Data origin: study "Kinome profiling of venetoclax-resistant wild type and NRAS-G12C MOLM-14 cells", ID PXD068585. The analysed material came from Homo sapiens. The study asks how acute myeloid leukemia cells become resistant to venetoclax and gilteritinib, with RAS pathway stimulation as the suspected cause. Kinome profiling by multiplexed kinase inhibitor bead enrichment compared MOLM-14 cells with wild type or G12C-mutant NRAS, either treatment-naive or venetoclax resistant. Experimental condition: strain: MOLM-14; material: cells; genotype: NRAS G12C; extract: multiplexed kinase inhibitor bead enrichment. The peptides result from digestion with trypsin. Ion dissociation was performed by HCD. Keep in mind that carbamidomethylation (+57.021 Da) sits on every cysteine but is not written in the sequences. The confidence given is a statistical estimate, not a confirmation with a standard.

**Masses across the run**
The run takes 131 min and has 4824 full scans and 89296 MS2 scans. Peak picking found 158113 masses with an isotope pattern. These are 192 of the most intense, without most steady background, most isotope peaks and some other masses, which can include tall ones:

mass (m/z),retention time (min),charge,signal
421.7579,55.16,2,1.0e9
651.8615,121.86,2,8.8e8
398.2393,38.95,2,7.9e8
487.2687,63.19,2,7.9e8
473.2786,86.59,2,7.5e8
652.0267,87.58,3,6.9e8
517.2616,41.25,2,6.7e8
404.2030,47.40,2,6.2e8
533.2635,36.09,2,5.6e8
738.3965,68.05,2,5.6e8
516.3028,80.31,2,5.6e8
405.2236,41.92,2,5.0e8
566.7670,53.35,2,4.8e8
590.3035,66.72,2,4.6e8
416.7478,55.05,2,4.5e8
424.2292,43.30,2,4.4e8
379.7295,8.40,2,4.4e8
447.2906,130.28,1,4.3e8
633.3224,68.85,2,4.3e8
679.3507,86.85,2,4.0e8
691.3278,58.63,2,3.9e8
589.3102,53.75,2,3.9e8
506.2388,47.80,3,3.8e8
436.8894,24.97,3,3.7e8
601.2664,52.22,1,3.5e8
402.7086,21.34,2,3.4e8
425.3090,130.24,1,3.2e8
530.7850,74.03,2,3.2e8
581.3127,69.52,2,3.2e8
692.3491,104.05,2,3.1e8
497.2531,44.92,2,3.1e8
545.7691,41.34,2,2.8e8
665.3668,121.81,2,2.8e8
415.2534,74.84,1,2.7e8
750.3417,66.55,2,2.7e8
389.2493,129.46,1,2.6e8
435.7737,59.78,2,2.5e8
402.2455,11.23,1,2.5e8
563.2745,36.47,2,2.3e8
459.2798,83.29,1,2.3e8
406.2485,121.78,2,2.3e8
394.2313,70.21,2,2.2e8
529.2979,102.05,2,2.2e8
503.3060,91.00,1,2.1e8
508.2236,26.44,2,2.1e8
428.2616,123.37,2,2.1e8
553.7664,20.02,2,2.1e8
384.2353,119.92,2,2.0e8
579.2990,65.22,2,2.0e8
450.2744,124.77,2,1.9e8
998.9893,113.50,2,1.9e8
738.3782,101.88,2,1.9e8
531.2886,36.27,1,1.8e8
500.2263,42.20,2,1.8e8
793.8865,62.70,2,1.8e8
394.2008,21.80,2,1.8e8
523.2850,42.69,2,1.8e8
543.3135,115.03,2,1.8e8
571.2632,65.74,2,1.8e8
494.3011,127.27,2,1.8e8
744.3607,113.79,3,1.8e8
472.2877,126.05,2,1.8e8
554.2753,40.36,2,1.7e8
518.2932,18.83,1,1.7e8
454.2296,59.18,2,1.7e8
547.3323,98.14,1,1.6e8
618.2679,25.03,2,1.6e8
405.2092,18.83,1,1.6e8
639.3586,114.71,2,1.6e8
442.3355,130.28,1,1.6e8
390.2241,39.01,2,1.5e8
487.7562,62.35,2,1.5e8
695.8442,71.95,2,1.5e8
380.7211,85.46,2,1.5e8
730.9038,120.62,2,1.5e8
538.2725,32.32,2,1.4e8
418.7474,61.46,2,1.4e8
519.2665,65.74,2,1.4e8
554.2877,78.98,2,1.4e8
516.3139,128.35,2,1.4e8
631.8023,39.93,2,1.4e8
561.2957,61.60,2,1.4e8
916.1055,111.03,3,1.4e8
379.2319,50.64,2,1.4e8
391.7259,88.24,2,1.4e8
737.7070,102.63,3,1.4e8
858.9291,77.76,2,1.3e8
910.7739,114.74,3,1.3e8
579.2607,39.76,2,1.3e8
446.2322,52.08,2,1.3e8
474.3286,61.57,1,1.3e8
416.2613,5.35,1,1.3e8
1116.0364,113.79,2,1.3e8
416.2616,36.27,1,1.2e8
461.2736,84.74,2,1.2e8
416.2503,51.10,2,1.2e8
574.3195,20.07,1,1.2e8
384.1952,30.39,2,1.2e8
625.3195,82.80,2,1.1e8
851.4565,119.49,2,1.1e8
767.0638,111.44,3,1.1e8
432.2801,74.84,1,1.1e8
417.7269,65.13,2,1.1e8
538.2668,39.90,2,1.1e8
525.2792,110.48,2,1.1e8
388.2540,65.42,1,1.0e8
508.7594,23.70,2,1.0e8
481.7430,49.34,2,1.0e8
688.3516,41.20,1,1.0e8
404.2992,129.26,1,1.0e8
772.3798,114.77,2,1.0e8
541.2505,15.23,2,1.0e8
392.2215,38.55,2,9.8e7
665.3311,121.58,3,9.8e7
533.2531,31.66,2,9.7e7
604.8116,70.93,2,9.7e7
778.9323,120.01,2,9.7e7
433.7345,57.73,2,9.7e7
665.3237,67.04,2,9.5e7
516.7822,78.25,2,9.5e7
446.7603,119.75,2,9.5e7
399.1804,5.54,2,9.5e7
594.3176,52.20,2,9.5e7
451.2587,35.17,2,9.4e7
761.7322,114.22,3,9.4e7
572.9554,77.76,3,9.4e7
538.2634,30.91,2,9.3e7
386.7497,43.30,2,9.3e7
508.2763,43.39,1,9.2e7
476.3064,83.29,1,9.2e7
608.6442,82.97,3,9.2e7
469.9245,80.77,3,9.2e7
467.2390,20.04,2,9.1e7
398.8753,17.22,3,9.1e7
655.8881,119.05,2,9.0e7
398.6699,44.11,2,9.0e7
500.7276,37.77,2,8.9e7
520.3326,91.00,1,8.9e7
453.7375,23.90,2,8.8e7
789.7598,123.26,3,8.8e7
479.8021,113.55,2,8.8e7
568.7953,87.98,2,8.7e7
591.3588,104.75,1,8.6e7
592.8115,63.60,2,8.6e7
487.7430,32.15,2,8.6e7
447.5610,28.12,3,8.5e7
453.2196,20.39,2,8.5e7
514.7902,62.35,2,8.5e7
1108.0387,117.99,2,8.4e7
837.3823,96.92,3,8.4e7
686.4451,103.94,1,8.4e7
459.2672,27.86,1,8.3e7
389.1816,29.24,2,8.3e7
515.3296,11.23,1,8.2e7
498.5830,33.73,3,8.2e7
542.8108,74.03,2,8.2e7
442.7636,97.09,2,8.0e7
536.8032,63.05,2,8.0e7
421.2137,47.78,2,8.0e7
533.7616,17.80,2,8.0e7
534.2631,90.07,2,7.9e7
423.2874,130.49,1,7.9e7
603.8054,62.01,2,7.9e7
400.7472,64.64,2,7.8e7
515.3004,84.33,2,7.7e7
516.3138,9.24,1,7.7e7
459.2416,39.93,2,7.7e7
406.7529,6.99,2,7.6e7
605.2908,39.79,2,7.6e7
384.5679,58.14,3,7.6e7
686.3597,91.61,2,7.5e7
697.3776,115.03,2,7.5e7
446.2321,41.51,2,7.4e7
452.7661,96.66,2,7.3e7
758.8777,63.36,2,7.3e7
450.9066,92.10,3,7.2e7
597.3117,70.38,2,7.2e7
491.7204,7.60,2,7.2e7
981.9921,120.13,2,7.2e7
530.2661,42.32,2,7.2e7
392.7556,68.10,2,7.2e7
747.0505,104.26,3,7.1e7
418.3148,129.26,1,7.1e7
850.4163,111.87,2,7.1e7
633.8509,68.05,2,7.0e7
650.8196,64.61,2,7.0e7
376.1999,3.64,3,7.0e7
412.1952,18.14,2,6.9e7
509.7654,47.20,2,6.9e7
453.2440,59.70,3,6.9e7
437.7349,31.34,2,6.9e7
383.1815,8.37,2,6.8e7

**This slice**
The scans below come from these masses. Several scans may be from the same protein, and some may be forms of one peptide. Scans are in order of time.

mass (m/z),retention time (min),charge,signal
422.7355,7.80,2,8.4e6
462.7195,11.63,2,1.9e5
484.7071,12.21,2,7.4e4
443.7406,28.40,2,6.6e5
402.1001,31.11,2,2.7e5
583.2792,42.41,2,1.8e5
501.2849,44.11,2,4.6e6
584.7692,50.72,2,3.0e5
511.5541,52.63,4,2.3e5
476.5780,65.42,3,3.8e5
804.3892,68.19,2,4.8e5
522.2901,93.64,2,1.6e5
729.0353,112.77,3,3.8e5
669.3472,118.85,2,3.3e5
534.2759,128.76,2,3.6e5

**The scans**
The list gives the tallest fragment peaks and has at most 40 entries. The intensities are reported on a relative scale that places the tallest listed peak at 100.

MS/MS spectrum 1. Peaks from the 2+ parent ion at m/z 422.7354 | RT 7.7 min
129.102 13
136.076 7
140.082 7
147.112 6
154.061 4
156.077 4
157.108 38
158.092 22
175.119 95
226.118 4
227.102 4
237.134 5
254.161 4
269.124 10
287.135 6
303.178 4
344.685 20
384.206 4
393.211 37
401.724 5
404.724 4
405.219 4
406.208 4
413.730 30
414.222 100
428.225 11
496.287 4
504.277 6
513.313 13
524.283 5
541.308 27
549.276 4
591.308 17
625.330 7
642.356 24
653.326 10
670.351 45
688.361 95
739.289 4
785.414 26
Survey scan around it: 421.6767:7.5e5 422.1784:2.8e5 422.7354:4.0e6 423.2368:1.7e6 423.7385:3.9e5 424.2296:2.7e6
Assignments:
| m/z | ion |
|---|---|
| 175.119 | y1 |
| 504.277 | y4 |
| 591.308 | y5 |
| 688.361 | y6 |
| 344.685 | y6 2+ |
| 254.161 | b2 |
| 428.225 | b4 |
| 541.308 | b5 |
| 670.351 | b6 |
| 157.108 | y1-H2O |
| 158.092 | y1-NH3 |
| 287.135 | y2-NH3 |
| 237.134 | b2-NH3 |
| 524.283 | b5-NH3 |
| 653.326 | b6-NH3 |
| 513.313 | a5 |
| 642.356 | a6 |
| 413.730 | precursor-H2O 2+ |
| 414.222 | precursor-NH3 2+ |
Best candidate: RPSSLER
Match probability: 0.99
Close rivals: none

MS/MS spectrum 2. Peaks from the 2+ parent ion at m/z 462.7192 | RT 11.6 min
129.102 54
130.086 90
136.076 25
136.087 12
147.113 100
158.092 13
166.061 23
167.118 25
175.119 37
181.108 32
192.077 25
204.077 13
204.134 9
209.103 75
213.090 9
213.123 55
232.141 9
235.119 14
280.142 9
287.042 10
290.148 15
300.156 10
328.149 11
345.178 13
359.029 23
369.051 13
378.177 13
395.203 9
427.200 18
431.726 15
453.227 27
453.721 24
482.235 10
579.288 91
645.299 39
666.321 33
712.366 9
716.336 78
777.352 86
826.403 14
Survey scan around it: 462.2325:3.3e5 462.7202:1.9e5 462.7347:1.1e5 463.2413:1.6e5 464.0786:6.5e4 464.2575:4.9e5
Assignments:
| m/z | ion |
|---|---|
| 175.119 | y1 |
| 232.141 | y2 |
| 395.203 | y3 |
| 645.299 | y5 |
| 716.336 | y6 |
| 427.200 | y7 2+ |
| 209.103 | b2 |
| 280.142 | b3 |
| 158.092 | y1-NH3 |
| 378.177 | y3-NH3 |
| 181.108 | a2 |
| 136.076 | Imm-Y |
Best candidate: AHASYYGR
Match probability: 0.99
Close rivals: none

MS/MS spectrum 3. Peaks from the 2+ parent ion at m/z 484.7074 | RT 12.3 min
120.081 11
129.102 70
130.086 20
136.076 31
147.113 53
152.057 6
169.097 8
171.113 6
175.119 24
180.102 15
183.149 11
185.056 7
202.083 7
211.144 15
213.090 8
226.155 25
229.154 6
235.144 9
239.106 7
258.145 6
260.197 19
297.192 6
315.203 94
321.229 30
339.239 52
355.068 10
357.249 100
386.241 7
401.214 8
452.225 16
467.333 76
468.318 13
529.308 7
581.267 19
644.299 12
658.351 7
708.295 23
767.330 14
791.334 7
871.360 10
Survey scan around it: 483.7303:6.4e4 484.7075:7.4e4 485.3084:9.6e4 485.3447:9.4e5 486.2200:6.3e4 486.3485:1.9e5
Assignments:
| m/z | ion |
|---|---|
| 175.119 | y1 |
| 452.225 | y4 |
| 581.267 | y5 |
| 767.330 | y7 |
| 202.083 | b2 |
| 185.056 | b2-NH3 |
| 136.076 | Imm-Y |
Best candidate: SNGEEGYGR
Match probability: 0.90
Close rivals: none

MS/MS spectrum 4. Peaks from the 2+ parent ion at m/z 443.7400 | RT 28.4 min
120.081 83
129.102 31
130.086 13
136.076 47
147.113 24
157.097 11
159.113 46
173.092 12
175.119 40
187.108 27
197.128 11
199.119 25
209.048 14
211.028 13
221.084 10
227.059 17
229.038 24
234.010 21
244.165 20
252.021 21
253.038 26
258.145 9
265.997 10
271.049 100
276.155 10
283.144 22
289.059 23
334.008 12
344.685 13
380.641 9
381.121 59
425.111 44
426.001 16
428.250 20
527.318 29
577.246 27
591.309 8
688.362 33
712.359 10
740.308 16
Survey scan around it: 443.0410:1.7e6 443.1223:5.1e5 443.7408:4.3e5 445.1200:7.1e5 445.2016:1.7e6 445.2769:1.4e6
Assignments:
| m/z | ion |
|---|---|
| 175.119 | y1 |
| 591.309 | y5 |
| 688.362 | y6 |
| 344.685 | y6 2+ |
| 199.119 | b1 |
| 712.359 | b6 |
Best candidate: [Acetyl]-RPSSLER
Match probability: 0.30
Close rivals: none of these - 0.70

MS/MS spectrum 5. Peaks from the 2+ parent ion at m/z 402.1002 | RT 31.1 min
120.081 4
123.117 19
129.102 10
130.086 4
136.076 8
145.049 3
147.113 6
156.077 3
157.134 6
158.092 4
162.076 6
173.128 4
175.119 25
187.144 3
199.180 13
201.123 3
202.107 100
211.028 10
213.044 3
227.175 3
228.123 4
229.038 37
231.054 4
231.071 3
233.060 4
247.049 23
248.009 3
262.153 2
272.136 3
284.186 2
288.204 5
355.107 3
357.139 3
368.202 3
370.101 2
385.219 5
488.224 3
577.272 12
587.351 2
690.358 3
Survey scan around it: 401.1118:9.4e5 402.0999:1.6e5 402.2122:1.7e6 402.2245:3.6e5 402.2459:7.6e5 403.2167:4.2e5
Assignments: no ion series assigned
Best candidate: none found

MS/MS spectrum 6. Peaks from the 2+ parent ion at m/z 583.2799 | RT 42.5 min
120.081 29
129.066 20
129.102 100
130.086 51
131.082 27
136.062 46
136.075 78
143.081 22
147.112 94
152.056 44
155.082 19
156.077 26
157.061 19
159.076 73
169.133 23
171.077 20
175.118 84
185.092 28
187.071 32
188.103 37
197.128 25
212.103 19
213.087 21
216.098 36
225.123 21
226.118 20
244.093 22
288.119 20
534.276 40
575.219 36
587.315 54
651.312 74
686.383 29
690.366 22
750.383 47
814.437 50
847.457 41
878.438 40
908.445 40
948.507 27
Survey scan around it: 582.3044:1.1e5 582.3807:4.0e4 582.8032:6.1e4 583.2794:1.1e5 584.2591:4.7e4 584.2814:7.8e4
Assignments:
| m/z | ion |
|---|---|
| 175.118 | y1 |
| 651.312 | y5 |
| 750.383 | y6 |
| 878.438 | y8 |
| 159.076 | b2 |
| 288.119 | b3 |
| 587.315 | y5-CH4SO |
| 686.383 | y6-CH4SO |
| 814.437 | y8-CH4SO |
| 131.082 | a2 |
| 244.093 | internal-GEG |
Best candidate: TGEGAVSLM[Oxidation]ER
Match probability: 0.99
Close rivals: none

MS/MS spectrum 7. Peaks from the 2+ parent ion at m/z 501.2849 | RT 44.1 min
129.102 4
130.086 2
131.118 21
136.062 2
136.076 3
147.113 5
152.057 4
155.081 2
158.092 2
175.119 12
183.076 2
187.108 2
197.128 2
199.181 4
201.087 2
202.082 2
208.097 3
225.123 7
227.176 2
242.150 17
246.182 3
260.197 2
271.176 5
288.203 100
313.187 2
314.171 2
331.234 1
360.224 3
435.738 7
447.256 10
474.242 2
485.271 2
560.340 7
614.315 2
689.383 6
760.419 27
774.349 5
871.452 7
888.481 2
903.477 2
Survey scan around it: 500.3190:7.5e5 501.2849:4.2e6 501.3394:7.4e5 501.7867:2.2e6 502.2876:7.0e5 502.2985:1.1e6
Assignments:
| m/z | ion |
|---|---|
| 147.113 | y1 |
| 246.182 | y2 |
| 360.224 | y3 |
| 447.256 | y4 |
| 560.340 | y5 |
| 689.383 | y6 |
| 760.419 | y7 |
| 888.481 | y8 |
| 242.150 | b2 |
| 313.187 | b3 |
| 129.102 | y1-H2O |
| 130.086 | y1-NH3 |
| 871.452 | y8-NH3 |
| 435.738 | y8-H2O 2+ |
| 225.123 | b2-NH3 |
| 314.171 | internal-AEI |
Best candidate: LQAEISNVK
Match probability: 0.99
Close rivals: none

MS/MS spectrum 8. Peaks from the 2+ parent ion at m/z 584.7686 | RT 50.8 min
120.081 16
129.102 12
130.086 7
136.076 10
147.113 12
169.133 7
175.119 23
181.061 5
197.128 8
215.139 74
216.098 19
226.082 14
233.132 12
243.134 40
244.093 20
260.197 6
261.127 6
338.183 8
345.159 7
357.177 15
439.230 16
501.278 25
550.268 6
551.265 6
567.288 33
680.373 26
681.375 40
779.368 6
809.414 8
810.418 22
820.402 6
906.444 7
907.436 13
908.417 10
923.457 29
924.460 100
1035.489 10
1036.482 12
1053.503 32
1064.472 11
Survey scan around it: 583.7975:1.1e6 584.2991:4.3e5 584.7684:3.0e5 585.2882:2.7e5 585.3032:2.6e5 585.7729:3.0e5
Assignments:
| m/z | ion |
|---|---|
| 175.119 | y1 |
| 501.278 | y4 |
| 779.368 | y6 |
| 908.417 | y7 |
| 261.127 | b2 |
| 197.128 | b2-CH4SO |
| 233.132 | a2 |
| 136.076 | Imm-Y |
Best candidate: M[Oxidation]LEYDPTQR
Match probability: 0.90
Close rivals: none

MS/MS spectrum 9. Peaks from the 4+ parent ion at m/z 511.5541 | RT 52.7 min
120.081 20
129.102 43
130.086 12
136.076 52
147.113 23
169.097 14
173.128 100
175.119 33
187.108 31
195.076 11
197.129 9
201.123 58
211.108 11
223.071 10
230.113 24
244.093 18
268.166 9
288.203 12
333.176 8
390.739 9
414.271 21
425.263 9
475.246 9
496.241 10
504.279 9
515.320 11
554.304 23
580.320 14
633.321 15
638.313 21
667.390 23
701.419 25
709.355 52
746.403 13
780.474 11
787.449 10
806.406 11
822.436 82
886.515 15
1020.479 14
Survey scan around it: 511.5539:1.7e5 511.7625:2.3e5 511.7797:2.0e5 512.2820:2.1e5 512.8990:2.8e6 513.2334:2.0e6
Assignments:
| m/z | ion |
|---|---|
| 147.113 | y1 |
| 414.271 | y4 |
| 515.320 | y5 |
| 701.419 | y7 |
| 230.113 | b2 |
| 129.102 | y1-H2O |
| 130.086 | y1-NH3 |
Best candidate: TQKPPQKPAPAVVSVTPAVK
Match probability: 0.90
Close rivals: none

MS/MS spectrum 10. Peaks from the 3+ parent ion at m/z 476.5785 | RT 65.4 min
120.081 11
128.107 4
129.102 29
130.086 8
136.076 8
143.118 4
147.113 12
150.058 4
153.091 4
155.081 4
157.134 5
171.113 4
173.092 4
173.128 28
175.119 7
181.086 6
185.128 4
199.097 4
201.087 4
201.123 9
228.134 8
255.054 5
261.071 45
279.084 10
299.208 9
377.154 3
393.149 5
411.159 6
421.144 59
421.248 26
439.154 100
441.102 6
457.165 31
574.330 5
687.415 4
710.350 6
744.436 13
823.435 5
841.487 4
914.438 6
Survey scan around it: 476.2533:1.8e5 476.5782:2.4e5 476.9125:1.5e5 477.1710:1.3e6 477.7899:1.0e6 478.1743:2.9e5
Assignments:
| m/z | ion |
|---|---|
| 147.113 | y1 |
| 914.438 | y8 |
| 201.123 | b2 |
| 129.102 | y1-H2O |
| 130.086 | y1-NH3 |
| 173.128 | a2 |
Best candidate: SIIAEGEMHEAIK
Match probability: 0.60
Close rivals: none of these - 0.40

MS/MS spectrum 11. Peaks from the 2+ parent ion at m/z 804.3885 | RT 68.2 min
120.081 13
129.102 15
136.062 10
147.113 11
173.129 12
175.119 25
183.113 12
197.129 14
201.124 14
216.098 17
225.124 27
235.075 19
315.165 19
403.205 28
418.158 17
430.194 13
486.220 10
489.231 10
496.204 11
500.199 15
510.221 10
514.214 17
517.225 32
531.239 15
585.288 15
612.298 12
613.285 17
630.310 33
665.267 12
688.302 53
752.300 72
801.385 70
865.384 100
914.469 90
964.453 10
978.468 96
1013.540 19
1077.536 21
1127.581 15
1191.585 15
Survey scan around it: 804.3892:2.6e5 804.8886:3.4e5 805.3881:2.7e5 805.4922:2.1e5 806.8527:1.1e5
Assignments:
| m/z | ion |
|---|---|
| 175.119 | y1 |
| 403.205 | y3 |
| 665.267 | y5 |
| 752.300 | y6 |
| 865.384 | y7 |
| 978.468 | y8 |
| 1077.536 | y9 |
| 1191.585 | y10 |
| 201.124 | b2 |
| 531.239 | b5 |
| 630.310 | b6 |
| 688.302 | y6-CH4SO |
| 801.385 | y7-CH4SO |
| 914.469 | y8-CH4SO |
| 1013.540 | y9-CH4SO |
| 1127.581 | y10-CH4SO |
| 183.113 | b2-H2O |
| 514.214 | b5-NH3 |
| 612.298 | b6-H2O |
| 613.285 | b6-NH3 |
| 173.129 | a2 |
| 216.098 | internal-TN |
| 235.075 | internal-SM[Oxidation] |
| 315.165 | internal-TNV |
| 418.158 | internal-SDTN |
| 430.194 | internal-DTNV |
Best candidate: ISDTNVILSM[Oxidation]DNNR
Match probability: 0.99
Close rivals: none

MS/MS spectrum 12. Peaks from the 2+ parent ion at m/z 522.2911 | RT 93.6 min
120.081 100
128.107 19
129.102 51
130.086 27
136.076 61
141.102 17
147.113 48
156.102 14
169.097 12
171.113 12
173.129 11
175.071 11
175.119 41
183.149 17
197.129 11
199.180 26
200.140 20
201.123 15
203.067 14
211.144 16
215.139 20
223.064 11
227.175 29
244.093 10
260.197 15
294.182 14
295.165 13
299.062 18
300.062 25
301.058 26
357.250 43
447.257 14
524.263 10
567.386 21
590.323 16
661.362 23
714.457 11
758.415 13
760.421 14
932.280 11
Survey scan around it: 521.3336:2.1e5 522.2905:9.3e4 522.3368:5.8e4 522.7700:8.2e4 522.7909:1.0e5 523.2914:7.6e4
Assignments:
| m/z | ion |
|---|---|
| 147.113 | y1 |
| 447.257 | y4 |
| 760.421 | y7 |
| 156.102 | b1 |
| 129.102 | y1-H2O |
| 130.086 | y1-NH3 |
| 128.107 | a1 |
Best candidate: [Acetyl]-LQAEISNVK
Match probability: 0.40
Close rivals: none of these - 0.60

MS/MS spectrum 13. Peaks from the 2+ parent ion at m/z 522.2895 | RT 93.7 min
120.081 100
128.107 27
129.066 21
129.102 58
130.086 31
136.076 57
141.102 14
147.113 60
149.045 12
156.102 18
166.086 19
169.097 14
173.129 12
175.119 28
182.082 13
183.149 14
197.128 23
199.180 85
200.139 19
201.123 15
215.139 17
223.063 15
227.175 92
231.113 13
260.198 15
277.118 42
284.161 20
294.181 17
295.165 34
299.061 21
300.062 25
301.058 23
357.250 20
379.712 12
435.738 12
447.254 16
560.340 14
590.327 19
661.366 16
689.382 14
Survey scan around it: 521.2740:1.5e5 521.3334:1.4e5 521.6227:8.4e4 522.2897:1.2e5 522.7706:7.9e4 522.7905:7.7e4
Relative to scan 7, the neutral mass is about 42.01 Da heavier. Recurring here: scan 7's y1, y4, y5 and y6. Moved by the same mass: scan 7's b2 to 284.161.
Assignments:
| m/z | ion |
|---|---|
| 147.113 | y1 |
| 447.254 | y4 |
| 560.340 | y5 |
| 689.382 | y6 |
| 156.102 | b1 |
| 284.161 | b2 |
| 129.102 | y1-H2O |
| 130.086 | y1-NH3 |
| 435.738 | y8-H2O 2+ |
| 128.107 | a1 |
Best candidate: [Acetyl]-LQAEISNVK
Match probability: 0.90
Close rivals: none

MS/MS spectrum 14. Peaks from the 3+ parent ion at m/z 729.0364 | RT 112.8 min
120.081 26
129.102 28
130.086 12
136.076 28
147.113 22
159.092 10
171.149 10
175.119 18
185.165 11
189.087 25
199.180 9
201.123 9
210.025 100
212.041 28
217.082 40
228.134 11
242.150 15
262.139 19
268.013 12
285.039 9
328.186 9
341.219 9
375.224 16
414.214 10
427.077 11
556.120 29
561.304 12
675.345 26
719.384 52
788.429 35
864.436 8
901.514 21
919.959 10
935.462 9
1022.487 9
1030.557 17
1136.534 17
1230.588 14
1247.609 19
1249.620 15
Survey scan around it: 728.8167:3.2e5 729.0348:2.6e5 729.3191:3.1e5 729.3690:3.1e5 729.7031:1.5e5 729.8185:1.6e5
Assignments:
| m/z | ion |
|---|---|
| 175.119 | y1 |
| 719.384 | y6 |
| 935.462 | y8 |
| 1022.487 | y9 |
| 1136.534 | y10 |
| 1249.620 | y11 |
| 864.436 | y15 2+ |
| 217.082 | b2 |
| 919.959 | y16-NH3 2+ |
| 189.087 | a2 |
| 341.219 | internal-IQV |
| 120.081 | Imm-F |
Best candidate: SEIQVLEHLNSTDPNSVFR
Match probability: 0.90
Close rivals: none

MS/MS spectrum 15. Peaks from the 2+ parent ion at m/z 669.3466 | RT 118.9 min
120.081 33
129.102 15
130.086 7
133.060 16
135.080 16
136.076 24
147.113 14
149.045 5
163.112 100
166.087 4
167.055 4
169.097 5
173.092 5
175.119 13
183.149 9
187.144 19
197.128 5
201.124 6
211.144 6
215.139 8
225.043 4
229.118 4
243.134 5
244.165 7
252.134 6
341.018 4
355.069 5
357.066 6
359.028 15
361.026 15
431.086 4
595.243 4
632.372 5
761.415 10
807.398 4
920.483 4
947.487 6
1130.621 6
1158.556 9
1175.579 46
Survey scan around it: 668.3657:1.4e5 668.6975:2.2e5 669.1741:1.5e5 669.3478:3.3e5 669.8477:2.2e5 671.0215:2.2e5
Assignments: no ion series assigned
Best candidate: unknown

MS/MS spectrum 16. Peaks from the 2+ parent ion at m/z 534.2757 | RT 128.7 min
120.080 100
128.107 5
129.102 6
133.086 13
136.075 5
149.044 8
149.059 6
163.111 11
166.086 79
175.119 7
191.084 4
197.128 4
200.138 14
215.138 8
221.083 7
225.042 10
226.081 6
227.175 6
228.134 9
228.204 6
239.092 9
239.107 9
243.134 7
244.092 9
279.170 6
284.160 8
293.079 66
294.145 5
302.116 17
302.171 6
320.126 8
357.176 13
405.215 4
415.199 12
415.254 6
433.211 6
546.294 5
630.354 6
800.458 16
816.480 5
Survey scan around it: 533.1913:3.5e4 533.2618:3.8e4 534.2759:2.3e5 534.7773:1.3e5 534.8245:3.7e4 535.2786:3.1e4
Assignments:
| m/z | ion |
|---|---|
| 166.086 | y1 |
| 279.170 | y2 |
| 320.126 | b3 |
| 433.211 | b4 |
| 546.294 | b5 |
| 302.116 | b3-H2O |
| 415.199 | b4-H2O |
| 191.084 | a2 |
| 405.215 | a4 |
| 197.128 | internal-TL-H2O |
| 200.138 | internal-NI-CO |
| 215.138 | internal-TL |
| 226.081 | internal-EN-H2O |
| 227.175 | internal-LL |
| 228.134 | internal-NI |
| 243.134 | internal-LE |
| 244.092 | internal-EN |
| 284.160 | internal-STL-H2O |
| 302.171 | internal-STL |
| 357.176 | internal-LEN |
| 415.254 | internal-STLL |
| 120.080 | Imm-F |
Best candidate: MSTLLENIF
Match probability: 0.99
Close rivals: none

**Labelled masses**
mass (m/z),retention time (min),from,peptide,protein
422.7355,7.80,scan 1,RPSSLER,"FLG, a contaminant"
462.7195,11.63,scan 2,AHASYYGR,SUN1 (or a close relative)
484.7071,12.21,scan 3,SNGEEGYGR,ANAPC5
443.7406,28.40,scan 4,[Acetyl]-RPSSLER (only a guess),"FLG, a contaminant, if the peptide is right"
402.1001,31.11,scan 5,unlabelled,-
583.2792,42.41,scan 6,TGEGAVSLM[Oxidation]ER,ANAPC5
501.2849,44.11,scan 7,LQAEISNVK,"KRT77 (or a close relative), a contaminant"
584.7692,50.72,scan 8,M[Oxidation]LEYDPTQR,CLK4
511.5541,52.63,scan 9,TQKPPQKPAPAVVSVTPAVK,INTS12
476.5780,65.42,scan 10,SIIAEGEMHEAIK (uncertain),"IPO5, if the peptide is right"
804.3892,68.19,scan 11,ISDTNVILSM[Oxidation]DNNR,"KRT77 (or a close relative), a contaminant"
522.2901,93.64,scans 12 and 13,[Acetyl]-LQAEISNVK,"KRT77 (or a close relative), a contaminant"
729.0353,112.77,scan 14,SEIQVLEHLNSTDPNSVFR,CLK4
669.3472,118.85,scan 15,unlabelled,-
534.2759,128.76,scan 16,MSTLLENIF,"FLG, a contaminant"

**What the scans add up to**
- Scans 1 and 16: 2 peptides of Filaggrin (FLG, P20930), a common contaminant. These scans cover residues 1-9 and 124-130 of its 4061 residues. Scan 4 may belong here too.
- Scans 3 and 6: 2 peptides of Anaphase-promoting complex subunit 5 (ANAPC5, Q9UJX4). These scans cover residues 47-57 and 290-298 of its 755 residues.
- Scans 7, 11 and 13: 2 peptides of Keratin, type II cytoskeletal 1b (KRT77, Q7Z794), a common contaminant. These scans cover residues 314-327 and 392-400 of its 578 residues. Scan 12 may belong here too.
- Scans 8 and 14: 2 peptides of Dual specificity protein kinase CLK4 (CLK4, Q9HAZ1). These scans cover residues 203-221 and 455-463 of its 481 residues.